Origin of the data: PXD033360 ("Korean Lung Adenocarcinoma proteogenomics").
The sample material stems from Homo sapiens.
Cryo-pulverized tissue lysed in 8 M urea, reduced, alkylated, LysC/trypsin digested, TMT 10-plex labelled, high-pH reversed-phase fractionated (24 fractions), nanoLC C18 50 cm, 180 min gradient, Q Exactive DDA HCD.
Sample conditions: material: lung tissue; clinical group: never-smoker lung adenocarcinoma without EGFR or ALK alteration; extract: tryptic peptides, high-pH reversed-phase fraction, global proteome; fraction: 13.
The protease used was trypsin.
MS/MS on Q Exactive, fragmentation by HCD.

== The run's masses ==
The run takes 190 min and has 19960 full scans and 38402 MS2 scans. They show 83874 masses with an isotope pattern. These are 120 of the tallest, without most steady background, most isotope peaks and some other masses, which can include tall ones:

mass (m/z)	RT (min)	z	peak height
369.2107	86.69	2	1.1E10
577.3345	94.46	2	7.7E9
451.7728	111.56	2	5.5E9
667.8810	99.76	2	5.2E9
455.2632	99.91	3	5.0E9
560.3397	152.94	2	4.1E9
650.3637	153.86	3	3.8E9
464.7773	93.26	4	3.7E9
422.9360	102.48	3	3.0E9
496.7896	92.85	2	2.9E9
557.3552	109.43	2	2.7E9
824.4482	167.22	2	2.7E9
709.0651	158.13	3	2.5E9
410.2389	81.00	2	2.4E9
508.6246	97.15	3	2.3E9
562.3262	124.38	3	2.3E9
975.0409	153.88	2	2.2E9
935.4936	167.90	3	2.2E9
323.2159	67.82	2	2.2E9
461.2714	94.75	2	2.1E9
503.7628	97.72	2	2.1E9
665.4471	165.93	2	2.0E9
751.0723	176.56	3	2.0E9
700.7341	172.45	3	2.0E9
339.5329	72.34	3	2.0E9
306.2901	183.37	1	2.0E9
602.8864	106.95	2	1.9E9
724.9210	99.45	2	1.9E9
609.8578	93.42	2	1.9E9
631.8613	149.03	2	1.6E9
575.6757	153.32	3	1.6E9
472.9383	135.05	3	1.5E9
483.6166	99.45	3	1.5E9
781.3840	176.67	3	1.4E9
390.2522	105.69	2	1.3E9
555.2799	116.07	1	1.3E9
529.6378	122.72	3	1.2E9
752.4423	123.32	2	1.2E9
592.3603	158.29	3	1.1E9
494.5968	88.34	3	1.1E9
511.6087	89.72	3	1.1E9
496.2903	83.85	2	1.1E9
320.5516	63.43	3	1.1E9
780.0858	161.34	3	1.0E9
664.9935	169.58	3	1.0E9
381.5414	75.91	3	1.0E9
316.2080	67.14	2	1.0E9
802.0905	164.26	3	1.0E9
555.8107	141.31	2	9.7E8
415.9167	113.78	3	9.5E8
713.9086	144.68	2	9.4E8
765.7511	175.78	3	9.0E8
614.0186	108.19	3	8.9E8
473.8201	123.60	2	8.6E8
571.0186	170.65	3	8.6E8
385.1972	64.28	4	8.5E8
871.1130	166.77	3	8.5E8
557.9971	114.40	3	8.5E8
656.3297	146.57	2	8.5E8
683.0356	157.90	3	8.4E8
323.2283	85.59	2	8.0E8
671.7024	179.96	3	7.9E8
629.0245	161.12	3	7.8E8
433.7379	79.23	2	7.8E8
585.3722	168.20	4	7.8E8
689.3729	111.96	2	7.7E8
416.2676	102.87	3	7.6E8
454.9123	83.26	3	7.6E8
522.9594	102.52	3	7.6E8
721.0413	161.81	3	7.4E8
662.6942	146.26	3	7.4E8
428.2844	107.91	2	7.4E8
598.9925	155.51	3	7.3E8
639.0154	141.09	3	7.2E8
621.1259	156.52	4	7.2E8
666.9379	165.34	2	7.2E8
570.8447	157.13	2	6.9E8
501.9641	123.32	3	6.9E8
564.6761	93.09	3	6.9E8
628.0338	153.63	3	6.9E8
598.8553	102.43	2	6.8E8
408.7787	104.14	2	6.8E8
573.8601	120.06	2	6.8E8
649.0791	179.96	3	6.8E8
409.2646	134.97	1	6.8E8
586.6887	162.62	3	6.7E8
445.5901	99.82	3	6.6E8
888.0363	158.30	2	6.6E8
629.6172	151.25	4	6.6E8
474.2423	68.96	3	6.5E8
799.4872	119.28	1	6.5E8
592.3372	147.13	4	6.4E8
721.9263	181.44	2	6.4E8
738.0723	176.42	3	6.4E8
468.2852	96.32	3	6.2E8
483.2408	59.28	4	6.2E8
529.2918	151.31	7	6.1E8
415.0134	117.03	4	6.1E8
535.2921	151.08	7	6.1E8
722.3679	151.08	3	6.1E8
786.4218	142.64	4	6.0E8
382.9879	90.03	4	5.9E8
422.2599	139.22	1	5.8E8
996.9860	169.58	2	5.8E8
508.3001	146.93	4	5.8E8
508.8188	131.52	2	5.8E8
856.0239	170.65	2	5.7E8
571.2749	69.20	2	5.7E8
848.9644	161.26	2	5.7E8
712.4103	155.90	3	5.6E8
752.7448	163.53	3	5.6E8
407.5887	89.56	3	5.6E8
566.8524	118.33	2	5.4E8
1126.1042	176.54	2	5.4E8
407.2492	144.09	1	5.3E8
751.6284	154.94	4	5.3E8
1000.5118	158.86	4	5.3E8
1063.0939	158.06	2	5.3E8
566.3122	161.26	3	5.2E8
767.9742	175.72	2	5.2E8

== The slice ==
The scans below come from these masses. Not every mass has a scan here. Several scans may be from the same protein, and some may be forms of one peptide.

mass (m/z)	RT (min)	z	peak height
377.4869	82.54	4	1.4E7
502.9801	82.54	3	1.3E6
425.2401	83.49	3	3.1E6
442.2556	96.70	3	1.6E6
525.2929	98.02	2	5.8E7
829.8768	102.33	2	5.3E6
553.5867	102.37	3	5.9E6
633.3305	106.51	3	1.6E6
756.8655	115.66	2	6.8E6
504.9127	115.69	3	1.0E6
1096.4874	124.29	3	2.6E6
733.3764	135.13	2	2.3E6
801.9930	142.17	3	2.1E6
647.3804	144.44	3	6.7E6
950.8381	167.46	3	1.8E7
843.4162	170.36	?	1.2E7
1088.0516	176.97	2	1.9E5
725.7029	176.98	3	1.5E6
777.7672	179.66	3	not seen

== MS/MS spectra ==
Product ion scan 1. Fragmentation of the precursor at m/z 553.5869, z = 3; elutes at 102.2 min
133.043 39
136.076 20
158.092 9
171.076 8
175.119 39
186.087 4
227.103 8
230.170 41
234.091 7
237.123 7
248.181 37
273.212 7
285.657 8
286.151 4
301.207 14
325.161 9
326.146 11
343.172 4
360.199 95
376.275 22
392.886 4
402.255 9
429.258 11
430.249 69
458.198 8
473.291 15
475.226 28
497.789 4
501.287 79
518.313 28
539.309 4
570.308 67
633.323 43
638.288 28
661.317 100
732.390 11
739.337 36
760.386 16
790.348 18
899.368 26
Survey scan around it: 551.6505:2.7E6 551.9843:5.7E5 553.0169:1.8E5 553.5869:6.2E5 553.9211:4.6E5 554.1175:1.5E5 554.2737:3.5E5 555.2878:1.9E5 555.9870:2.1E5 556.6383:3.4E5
Annotation: 175.119 = y1 +R | 360.199 = y3 +GQ | 475.226 = y4 +N[+0.9840] | 638.288 = y5 +Y | 739.337 = y6 +T | 899.368 = y7 +C[+57.0215] | 301.207 = b1 +[+229.1629]-A | 430.249 = b2 +E | 501.287 = b3 +A | 661.317 = b4 +C[+57.0215] | 760.386 = b5 +V | 158.092 = y1-NH3 | 286.151 = y2-NH3 | 343.172 = y3-NH3 | 458.198 = y4-NH3 | 273.212 = a1 | 402.255 = a2 | 473.291 = a3 | 633.323 = a4 | 732.390 = a5 | 186.087 = int. GQ | 133.043 = Imm-C(cam) | 136.076 = Imm-Y | 230.170 = tag ion
Sequence: [+229.1629]-AEAC[+57.0215]VC[+57.0215]TYN[+0.9840]GQR
Probability: 99%
Also possible: none
From: Mucin-5AC (MUC5AC, P98088)

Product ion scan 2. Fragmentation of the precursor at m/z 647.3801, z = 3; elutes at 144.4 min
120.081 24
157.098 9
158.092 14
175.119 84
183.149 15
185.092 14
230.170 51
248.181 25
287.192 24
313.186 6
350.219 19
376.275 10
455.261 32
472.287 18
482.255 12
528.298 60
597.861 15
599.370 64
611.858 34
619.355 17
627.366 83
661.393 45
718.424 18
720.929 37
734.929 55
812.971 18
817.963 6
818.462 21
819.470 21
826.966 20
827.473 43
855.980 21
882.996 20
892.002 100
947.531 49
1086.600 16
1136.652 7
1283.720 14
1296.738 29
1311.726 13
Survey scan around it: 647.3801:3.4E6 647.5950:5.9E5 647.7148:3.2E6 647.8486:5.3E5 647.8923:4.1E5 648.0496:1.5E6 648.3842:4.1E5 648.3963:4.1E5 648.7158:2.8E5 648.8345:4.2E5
Annotation: 175.119 = y1 +R | 472.287 = y4 +PSL | 619.355 = y5 +F | 718.424 = y6 +V | 819.470 = y7 +T | 947.531 = y9 +GA | 827.473 = y16²⁺ | 287.192 = b1 +[+229.1629]-G | 528.298 = b4 +PSG | 627.366 = b5 +V | 611.858 = b11²⁺ | 661.393 = b12²⁺ +V | 734.929 = b13²⁺ +F | 826.966 = b15²⁺ +PS | 158.092 = y1-NH3 | 455.261 = y4-NH3 | 1086.600 = y10-NH3 | 1296.738 = y12-NH3 | 817.963 = b15-H2O²⁺ | 818.462 = b15-NH3²⁺ | 599.370 = a5 | 157.098 = int. GV | 185.092 = int. PS | 120.081 = Imm-F | 230.170 = tag ion
Sequence: [+229.1629]-GPSGVPLRGATVFPSLR
Probability: 99%
Also possible: none
From: Mucin-5AC (MUC5AC, P98088)

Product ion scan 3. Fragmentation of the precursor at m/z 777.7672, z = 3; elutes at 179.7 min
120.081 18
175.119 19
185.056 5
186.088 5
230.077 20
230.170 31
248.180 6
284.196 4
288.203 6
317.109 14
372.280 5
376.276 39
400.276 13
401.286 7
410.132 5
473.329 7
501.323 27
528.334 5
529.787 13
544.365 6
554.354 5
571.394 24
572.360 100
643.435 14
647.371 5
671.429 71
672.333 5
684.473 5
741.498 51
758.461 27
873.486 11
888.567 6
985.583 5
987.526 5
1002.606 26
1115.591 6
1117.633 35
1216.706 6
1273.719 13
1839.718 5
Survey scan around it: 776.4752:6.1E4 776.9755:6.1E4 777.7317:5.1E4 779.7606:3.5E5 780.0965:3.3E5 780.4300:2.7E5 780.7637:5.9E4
Annotation: 175.119 = y1 +R | 288.203 = y2 +L | 401.286 = y3 +L | 571.394 = y5 +GL | 684.473 = y6 +L | 741.498 = y7 +G | 888.567 = y8 +F | 1002.606 = y9 +N | 1117.633 = y10 +D | 1216.706 = y11 +V | 1273.719 = y12 +G | 400.276 = b2 +[+229.1629]-GL | 501.323 = b3 +T | 572.360 = b4 +A | 671.429 = b5 +V | 758.461 = b6 +S | 873.486 = b7 +N[+0.9840] | 987.526 = b8 +N | 1115.591 = b10 +AG | 985.583 = y9-NH3 | 554.354 = b4-H2O | 372.280 = a2 | 473.329 = a3 | 544.365 = a4 | 643.435 = a5 | 186.088 = int. NA | 230.077 = int. N[+0.9840]N | 284.196 = int. LGL | 317.109 = int. SN[+0.9840]N | 120.081 = Imm-F | 230.170 = tag ion
Sequence: [+229.1629]-GLTAVSN[+0.9840]NAGVDNFGLGLLLR
Probability: 95%
Also possible: none
From: Succinyl-CoA:3-ketoacid coenzyme A transferase 1, mitochondrial (OXCT1, P55809)

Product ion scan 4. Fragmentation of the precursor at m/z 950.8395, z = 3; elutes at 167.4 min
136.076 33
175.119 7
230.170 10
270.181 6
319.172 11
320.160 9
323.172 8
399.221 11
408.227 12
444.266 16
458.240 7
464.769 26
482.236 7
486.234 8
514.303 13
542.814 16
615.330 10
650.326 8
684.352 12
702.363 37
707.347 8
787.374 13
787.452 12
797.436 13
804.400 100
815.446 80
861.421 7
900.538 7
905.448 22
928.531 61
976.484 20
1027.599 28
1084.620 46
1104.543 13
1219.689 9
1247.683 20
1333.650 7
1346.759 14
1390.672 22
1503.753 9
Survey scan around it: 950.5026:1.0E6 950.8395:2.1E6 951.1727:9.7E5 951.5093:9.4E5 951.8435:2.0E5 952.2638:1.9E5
Annotation: 175.119 = y1 +R | 319.172 = y3 +SG | 482.236 = y4 +Y | 650.326 = y6 +PA | 707.347 = y7 +G | 804.400 = y8 +P | 905.448 = y9 +T | 976.484 = y10 +A | 1104.543 = y11 +Q | 1333.650 = y13 +TQ | 1390.672 = y14 +G | 1503.753 = y15 +I | 444.266 = b2 +[+229.1629]-VD | 615.330 = b4 +GN | 702.363 = b5 +S | 815.446 = b6 +L | 928.531 = b7 +I | 1027.599 = b8 +V | 1084.620 = b9 +G | 1247.683 = b10 +Y | 1346.759 = b11 +V | 787.374 = y8-NH3 | 684.352 = b5-H2O | 797.436 = b6-H2O | 787.452 = a6 | 900.538 = a7 | 1219.689 = a10 | 270.181 = int. IVG | 320.160 = int. VGY | 323.172 = int. PGPA | 486.234 = int. PGPAY | 136.076 = Imm-Y | 230.170 = tag ion
Sequence: [+229.1629]-VDGNSLIVGYVIGTQQATPGPAYSGR selected as M+1
Probability: 99%
Also possible: none
From: Cell adhesion molecule CEACAM6 (CEACAM6, P40199)

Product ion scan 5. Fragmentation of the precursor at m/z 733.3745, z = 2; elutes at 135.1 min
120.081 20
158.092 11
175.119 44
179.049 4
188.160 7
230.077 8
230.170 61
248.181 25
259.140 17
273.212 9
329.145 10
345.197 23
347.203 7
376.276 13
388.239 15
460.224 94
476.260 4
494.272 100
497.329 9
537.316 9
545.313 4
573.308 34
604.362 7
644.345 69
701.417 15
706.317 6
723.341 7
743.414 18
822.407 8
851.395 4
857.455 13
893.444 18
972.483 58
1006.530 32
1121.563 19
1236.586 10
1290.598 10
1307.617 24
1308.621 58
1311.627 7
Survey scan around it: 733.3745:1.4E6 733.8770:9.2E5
Annotation: 175.119 = y1 +R | 347.203 = y3 +AT | 494.272 = y4 +F | 723.341 = y6 +ND | 822.407 = y7 +V | 893.444 = y8 +A | 1006.530 = y9 +I | 1121.563 = y10 +D | 345.197 = b1 +[+229.1629]-D | 460.224 = b2 +D | 573.308 = b3 +I | 644.345 = b4 +A | 743.414 = b5 +V | 857.455 = b6 +N | 972.483 = b7 +D | 158.092 = y1-NH3 | 259.140 = y2-NH3 | 476.260 = y4-H2O | 706.317 = y6-NH3 | 545.313 = a3 | 230.077 = int. ND | 329.145 = int. VND | 120.081 = Imm-F | 230.170 = tag ion
Sequence: [+229.1629]-DDIAVNDFATR
Probability: 99%
Also possible: none
From: Mucin-5AC (MUC5AC, P98088)

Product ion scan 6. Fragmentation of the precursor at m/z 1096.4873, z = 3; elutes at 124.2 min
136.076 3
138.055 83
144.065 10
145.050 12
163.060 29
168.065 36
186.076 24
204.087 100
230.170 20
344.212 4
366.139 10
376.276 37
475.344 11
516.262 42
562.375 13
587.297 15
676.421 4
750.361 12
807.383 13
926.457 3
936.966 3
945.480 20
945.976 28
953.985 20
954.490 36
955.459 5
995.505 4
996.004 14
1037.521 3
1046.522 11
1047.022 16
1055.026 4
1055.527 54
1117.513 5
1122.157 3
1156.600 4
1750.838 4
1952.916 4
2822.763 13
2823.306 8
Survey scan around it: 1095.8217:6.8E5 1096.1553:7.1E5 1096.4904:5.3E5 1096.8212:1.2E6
Annotation: 376.276 = y1 +K[+229.1629] | 475.344 = y2 +V | 562.375 = y3 +S | 676.421 = y4 +N | 344.212 = b1 +[+229.1629]-N | 516.262 = b3 +GD | 587.297 = b4 +A | 750.361 = b5 +Y | 807.383 = b6 +G | 1117.513 = b8 +FY | 138.055 = oxonium HexNAc fragment | 144.065 = oxonium HexNAc fragment | 168.065 = oxonium HexNAc-2H2O | 186.076 = oxonium HexNAc-H2O | 204.087 = oxonium HexNAc | 366.139 = oxonium HexHexNAc | 953.985 = Y0²⁺ | 1055.527 = Y1²⁺ | 136.076 = Imm-Y | 230.170 = tag ion | 954.490 = Y0²⁺+i
Sequence: [+229.1629]-NGDAYGFYN[+1378.4757]NSVK[+229.1629] selected as M+2
Probability: 90%
Also possible: none
From: Phospholipase B-like 1 (PLBD1, Q6P4A8)

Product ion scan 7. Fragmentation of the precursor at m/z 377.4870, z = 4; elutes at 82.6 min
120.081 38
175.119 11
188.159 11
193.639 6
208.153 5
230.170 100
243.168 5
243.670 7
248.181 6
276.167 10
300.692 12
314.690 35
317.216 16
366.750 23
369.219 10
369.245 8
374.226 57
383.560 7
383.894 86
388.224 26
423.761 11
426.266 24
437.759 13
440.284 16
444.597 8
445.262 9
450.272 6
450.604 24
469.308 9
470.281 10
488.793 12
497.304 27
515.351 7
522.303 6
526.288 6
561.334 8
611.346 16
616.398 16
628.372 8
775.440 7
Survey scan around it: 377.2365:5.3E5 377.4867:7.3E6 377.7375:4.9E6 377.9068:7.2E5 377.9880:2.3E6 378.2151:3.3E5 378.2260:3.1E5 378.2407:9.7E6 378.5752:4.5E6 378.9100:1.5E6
Annotation: 317.216 = y3²⁺ +TRK[+229.1629] | 366.750 = y4²⁺ +V | 440.284 = y5²⁺ +F | 497.304 = y6²⁺ +N | 561.334 = y8²⁺ +GA | 193.639 = b1²⁺ +[+229.1629]-R | 628.372 = b4 +GAN | 314.690 = b4²⁺ | 775.440 = b5 +F | 388.224 = b5²⁺ | 437.759 = b6²⁺ +V | 515.351 = y2-NH3 | 616.398 = y3-NH3 | 488.793 = y6-NH3²⁺ | 426.266 = b2-NH3 | 611.346 = b4-NH3 | 120.081 = Imm-F | 230.170 = tag ion
Sequence: [+229.1629]-RGANFVTRK[+229.1629]
Probability: 99%
Also possible: none
From: GDP-mannose 4,6 dehydratase (GMDS, O60547)

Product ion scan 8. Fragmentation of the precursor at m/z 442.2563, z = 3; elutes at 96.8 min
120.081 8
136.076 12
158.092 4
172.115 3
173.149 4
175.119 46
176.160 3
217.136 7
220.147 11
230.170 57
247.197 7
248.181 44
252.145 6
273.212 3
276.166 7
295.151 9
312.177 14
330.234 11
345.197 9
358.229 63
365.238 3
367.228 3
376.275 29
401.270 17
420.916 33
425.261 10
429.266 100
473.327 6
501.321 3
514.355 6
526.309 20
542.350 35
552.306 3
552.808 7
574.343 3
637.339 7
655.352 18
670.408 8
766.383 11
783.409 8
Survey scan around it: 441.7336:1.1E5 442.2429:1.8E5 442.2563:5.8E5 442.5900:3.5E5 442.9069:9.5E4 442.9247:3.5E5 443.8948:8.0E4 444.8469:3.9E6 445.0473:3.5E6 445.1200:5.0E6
Annotation: 175.119 = y1 +R | 312.177 = y2 +H | 425.261 = y3 +L | 526.309 = y4 +T | 655.352 = y5 +E | 783.409 = y6 +Q | 358.229 = b1 +[+229.1629]-Q | 429.266 = b2 +A | 542.350 = b3 +L | 670.408 = b4 +Q | 158.092 = y1-NH3 | 295.151 = y2-NH3 | 637.339 = y5-H2O | 766.383 = y6-NH3 | 330.234 = a1 | 401.270 = a2 | 514.355 = a3 | 230.170 = tag ion
Sequence: [+229.1629]-QALQETLHR
Probability: 99%
Also possible: none
From: Unconventional myosin-IXb (MYO9B, Q13459)

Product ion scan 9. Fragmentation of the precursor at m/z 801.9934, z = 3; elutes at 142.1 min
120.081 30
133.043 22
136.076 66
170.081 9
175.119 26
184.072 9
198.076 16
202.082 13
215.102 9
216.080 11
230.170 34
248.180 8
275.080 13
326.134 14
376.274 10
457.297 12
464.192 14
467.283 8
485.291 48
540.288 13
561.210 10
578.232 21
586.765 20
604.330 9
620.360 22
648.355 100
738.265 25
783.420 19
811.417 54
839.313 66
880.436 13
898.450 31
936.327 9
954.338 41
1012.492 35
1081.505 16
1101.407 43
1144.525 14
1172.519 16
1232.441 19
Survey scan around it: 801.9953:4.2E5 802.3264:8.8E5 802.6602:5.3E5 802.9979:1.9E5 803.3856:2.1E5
Annotation: 175.119 = y1 +R | 464.192 = y3 +C[+57.0215]E | 578.232 = y4 +N | 738.265 = y5 +C[+57.0215] | 839.313 = y6 +T | 954.338 = y7 +D | 1101.407 = y8 +F | 1232.441 = y9 +M | 485.291 = b3 +[+229.1629]-PGT | 648.355 = b4 +Y | 811.417 = b5 +Y | 898.450 = b6 +S | 1012.492 = b7 +N | 1172.519 = b8 +C[+57.0215] | 561.210 = y4-NH3 | 936.327 = y7-H2O | 467.283 = b3-H2O | 880.436 = b6-H2O | 457.297 = a3 | 620.360 = a4 | 783.420 = a5 | 1144.525 = a8 | 184.072 = int. SN-H2O | 202.082 = int. SN | 275.080 = int. NC[+57.0215] | 120.081 = Imm-F | 133.043 = Imm-C(cam) | 136.076 = Imm-Y | 230.170 = tag ion
Sequence: [+229.1629]-PGTYYSNC[+57.0215]MFDTC[+57.0215]NC[+57.0215]ER
Probability: 99%
Also possible: none
From: Mucin-5AC (MUC5AC, P98088)

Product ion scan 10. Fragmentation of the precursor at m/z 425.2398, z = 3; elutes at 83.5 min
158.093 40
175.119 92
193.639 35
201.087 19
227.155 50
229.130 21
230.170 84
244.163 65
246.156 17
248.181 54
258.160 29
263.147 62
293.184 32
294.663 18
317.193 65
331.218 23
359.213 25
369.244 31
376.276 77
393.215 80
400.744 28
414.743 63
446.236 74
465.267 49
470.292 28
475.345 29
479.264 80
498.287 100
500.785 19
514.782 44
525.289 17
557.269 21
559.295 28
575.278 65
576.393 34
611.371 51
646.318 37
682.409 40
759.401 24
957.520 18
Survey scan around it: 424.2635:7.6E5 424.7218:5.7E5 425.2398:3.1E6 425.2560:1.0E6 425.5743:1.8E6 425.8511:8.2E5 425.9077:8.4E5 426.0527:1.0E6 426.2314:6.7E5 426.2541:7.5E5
Annotation: 175.119 = y1 +R | 246.156 = y2 +A | 317.193 = y3 +A | 446.236 = y4 +E | 759.401 = y7 +EAL | 359.213 = b1 +[+229.1629]-E | 258.160 = b2²⁺ +R | 414.743 = b5²⁺ +EAL | 957.520 = b6 +E | 479.264 = b6²⁺ | 514.782 = b7²⁺ +A | 158.093 = y1-NH3 | 229.130 = y2-NH3 | 498.287 = b2-NH3 | 331.218 = a1 | 201.087 = int. EA | 230.170 = tag ion
Sequence: [+229.1629]-EREALEAAR
Probability: 99%
Also possible: none
From: Unconventional myosin-IXb (MYO9B, Q13459)

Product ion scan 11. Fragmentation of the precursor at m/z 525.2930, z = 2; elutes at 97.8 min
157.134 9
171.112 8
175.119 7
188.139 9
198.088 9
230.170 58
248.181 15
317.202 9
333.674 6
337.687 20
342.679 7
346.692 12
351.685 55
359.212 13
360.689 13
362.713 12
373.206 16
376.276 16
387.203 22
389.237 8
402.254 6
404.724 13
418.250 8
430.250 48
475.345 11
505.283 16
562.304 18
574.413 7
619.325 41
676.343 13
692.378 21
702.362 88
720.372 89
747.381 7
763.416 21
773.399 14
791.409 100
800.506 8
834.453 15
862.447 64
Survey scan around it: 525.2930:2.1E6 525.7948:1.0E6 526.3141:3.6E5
Annotation: 175.119 = y1 +R | 562.304 = y5 | 619.325 = y6 +G | 359.212 = b1 +[+229.1629]-E | 430.250 = b2 +A | 402.254 = a2 | 230.170 = tag ion
Sequence: [+229.1629]-EAGSSGRR selected as M+1
Probability: 40%
Also possible: none
From: Unconventional myosin-IXb (MYO9B, Q13459), if the peptide is right

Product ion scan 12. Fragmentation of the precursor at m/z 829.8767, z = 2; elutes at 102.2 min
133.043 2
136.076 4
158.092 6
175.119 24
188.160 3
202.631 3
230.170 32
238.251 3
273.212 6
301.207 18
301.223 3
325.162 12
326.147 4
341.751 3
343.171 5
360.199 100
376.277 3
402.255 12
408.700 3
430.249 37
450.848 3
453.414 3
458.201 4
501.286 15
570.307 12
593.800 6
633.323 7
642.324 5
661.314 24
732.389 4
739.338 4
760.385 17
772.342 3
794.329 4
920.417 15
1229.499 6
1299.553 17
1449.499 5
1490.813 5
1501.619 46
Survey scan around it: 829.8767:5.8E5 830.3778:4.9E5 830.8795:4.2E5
Same neutral mass as scan 1, at another charge and at about the same time. Shared peaks include that scan's b1, b2, b3, b4, b5, y1, y3 and y6.
Annotation: 175.119 = y1 +R | 360.199 = y3 +GQ | 739.338 = y6 +TYN[+0.9840] | 1229.499 = y10 | 301.207 = b1 +[+229.1629]-A | 430.249 = b2 +E | 501.286 = b3 +A | 661.314 = b4 +C[+57.0215] | 760.385 = b5 +V | 920.417 = b6 +C[+57.0215] | 1299.553 = b9 +TYN[+0.9840] | 158.092 = y1-NH3 | 343.171 = y3-NH3 | 458.201 = y4-NH3 | 273.212 = a1 | 402.255 = a2 | 633.323 = a4 | 732.389 = a5 | 133.043 = Imm-C(cam) | 136.076 = Imm-Y | 230.170 = tag ion
Sequence: [+229.1629]-AEAC[+57.0215]VC[+57.0215]TYN[+0.9840]GQR
Probability: 99%
Also possible: none
From: Mucin-5AC (MUC5AC, P98088)

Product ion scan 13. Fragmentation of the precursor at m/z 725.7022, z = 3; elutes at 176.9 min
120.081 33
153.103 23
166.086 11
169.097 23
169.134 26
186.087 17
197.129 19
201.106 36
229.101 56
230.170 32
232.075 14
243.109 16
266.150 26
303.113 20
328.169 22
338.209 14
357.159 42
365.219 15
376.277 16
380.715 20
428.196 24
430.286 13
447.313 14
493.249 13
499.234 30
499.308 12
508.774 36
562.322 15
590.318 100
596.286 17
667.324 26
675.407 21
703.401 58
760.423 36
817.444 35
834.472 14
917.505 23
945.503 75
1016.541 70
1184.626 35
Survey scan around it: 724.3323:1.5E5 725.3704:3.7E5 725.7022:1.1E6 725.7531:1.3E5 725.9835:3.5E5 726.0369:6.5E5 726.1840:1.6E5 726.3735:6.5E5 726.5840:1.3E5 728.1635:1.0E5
Annotation: 166.086 = y1 +F | 493.249 = y4 +PMV | 430.286 = b2 +[+229.1629]-LS | 590.318 = b3 +C[+57.0215] | 703.401 = b4 +I | 760.423 = b5 +G | 817.444 = b6 +G | 945.503 = b7 +Q | 1016.541 = b8 +A | 1184.626 = b10 +PA | 562.322 = a3 | 675.407 = a4 | 917.505 = a7 | 169.097 = int. AP | 169.134 = int. PV-CO | 186.087 = int. GQ | 197.129 = int. PV | 201.106 = int. PM-CO | 229.101 = int. PM | 232.075 = int. C[+57.0215]A | 243.109 = int. GGQ | 266.150 = int. PAP | 303.113 = int. C[+57.0215]AA | 328.169 = int. PMV | 357.159 = int. PVC[+57.0215] | 365.219 = int. PAPV | 428.196 = int. APVC[+57.0215] | 499.234 = int. PVC[+57.0215]AA | 596.286 = int. PAPVC[+57.0215]A | 120.081 = Imm-F | 230.170 = tag ion
Sequence: [+229.1629]-LSC[+57.0215]IGGQAPAPVC[+57.0215]AAPMVF
Probability: 99%
Also possible: none
From: Mucin-5AC (MUC5AC, P98088)

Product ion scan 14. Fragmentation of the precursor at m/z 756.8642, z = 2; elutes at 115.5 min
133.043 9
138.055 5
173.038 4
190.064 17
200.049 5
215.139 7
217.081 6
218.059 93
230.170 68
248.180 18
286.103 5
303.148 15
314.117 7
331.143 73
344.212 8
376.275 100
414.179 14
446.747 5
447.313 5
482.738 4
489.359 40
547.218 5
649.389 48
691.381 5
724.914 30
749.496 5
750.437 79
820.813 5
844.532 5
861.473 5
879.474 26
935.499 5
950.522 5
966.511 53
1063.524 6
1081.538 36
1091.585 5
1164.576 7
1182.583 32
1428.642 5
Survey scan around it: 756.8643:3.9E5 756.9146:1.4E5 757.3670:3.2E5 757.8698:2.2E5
Annotation: 376.275 = y1 +K[+229.1629] | 489.359 = y2 +L | 649.389 = y3 +C[+57.0215] | 750.437 = y4 +T | 879.474 = y5 +E | 966.511 = y6 +S | 1081.538 = y7 +D | 1182.583 = y8 +T | 218.059 = b2 +C[+57.0215]G | 331.143 = b3 +L | 547.218 = b5 +TD | 861.473 = y5-H2O | 1063.524 = y7-H2O | 1164.576 = y8-H2O | 200.049 = b2-H2O | 414.179 = b4-H2O | 133.043 = a1 | 190.064 = a2 | 303.148 = a3 | 215.139 = int. LT | 217.081 = int. TD | 230.170 = tag ion
Sequence: C[+57.0215]GLTDSETC[+57.0215]LK[+229.1629]
Probability: 99%
Also possible: none
From: Mucin-5AC (MUC5AC, P98088)

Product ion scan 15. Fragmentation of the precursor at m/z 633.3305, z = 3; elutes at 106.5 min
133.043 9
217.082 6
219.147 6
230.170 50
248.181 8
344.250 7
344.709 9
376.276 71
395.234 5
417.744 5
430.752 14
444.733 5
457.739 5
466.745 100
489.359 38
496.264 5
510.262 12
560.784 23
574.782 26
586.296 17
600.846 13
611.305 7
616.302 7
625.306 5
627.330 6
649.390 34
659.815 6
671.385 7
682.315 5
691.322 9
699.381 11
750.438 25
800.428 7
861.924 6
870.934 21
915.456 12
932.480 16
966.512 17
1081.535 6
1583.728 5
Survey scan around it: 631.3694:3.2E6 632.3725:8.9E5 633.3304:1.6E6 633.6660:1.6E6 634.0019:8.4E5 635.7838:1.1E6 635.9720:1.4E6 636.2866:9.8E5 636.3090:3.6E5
Relative to scan 14, the neutral mass is about 385.26 Da heavier. Shared peaks include that scan's y1, y2, y3, y4, y6 and y7. Moved by the same mass: that scan's b5 to 932.480 (b6 here).
Annotation: 376.276 = y1 +K[+229.1629] | 489.359 = y2 +L | 649.390 = y3 +C[+57.0215] | 750.438 = y4 +T | 966.512 = y6 +SE | 1081.535 = y7 +D | 932.480 = b6 | 466.745 = b6²⁺ | 510.262 = b7²⁺ +S | 574.782 = b8²⁺ +E | 625.306 = b9²⁺ +T | 586.296 = b3-NH3 | 699.381 = b4-NH3 | 800.428 = b5-NH3 | 915.456 = b6-NH3 | 457.739 = b6-H2O²⁺ | 616.302 = b9-H2O²⁺ | 627.330 = parent-H2O³⁺ | 217.082 = int. TD | 133.043 = Imm-C(cam) | 230.170 = tag ion
Sequence: [+229.1629]-RC[+57.0215]GLTDSETC[+57.0215]LK[+229.1629]
Probability: 90%
Also possible: none
From: Mucin-5AC (MUC5AC, P98088)

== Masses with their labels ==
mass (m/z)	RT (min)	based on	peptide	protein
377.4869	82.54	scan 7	[+229.1629]-RGANFVTRK[+229.1629]	GMDS
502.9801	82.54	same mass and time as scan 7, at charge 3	[+229.1629]-RGANFVTRK[+229.1629]	GMDS
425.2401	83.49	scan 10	[+229.1629]-EREALEAAR	MYO9B
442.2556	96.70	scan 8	[+229.1629]-QALQETLHR	MYO9B
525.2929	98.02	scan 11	[+229.1629]-EAGSSGRR selected as M+1 (only a guess)	MYO9B, if the peptide is right
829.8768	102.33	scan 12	[+229.1629]-AEAC[+57.0215]VC[+57.0215]TYN[+0.9840]GQR	MUC5AC
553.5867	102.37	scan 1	[+229.1629]-AEAC[+57.0215]VC[+57.0215]TYN[+0.9840]GQR	MUC5AC
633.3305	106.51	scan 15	[+229.1629]-RC[+57.0215]GLTDSETC[+57.0215]LK[+229.1629]	MUC5AC
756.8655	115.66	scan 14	C[+57.0215]GLTDSETC[+57.0215]LK[+229.1629]	MUC5AC
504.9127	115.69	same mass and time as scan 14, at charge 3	C[+57.0215]GLTDSETC[+57.0215]LK[+229.1629]	MUC5AC
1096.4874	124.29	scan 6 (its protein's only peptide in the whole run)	[+229.1629]-NGDAYGFYN[+1378.4757]NSVK[+229.1629] selected as M+2	PLBD1 (rests on one peptide)
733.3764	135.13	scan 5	[+229.1629]-DDIAVNDFATR	MUC5AC
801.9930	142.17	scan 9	[+229.1629]-PGTYYSNC[+57.0215]MFDTC[+57.0215]NC[+57.0215]ER	MUC5AC
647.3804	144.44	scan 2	[+229.1629]-GPSGVPLRGATVFPSLR	MUC5AC
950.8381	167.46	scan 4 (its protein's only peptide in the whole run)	[+229.1629]-VDGNSLIVGYVIGTQQATPGPAYSGR selected as M+1	CEACAM6 (rests on one peptide)
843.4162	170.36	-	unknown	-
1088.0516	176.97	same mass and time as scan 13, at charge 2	[+229.1629]-LSC[+57.0215]IGGQAPAPVC[+57.0215]AAPMVF	MUC5AC
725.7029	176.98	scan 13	[+229.1629]-LSC[+57.0215]IGGQAPAPVC[+57.0215]AAPMVF	MUC5AC
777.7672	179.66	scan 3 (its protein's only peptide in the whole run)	[+229.1629]-GLTAVSN[+0.9840]NAGVDNFGLGLLLR	OXCT1 (rests on one peptide)

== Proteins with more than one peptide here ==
- Scans 1, 2, 5, 9, 12, 13, 14 and 15: 7 peptides of Mucin-5AC (MUC5AC, P98088). These scans cover residues 48-64, 477-488, 650-666, 790-808, 1040-1050 and 1272-1283 of its 5654 residues.
- Scans 8 and 10: 2 peptides of Unconventional myosin-IXb (MYO9B, Q13459). These scans cover residues 946-954 and 1058-1066 of its 2157 residues. Scan 11 may belong here too.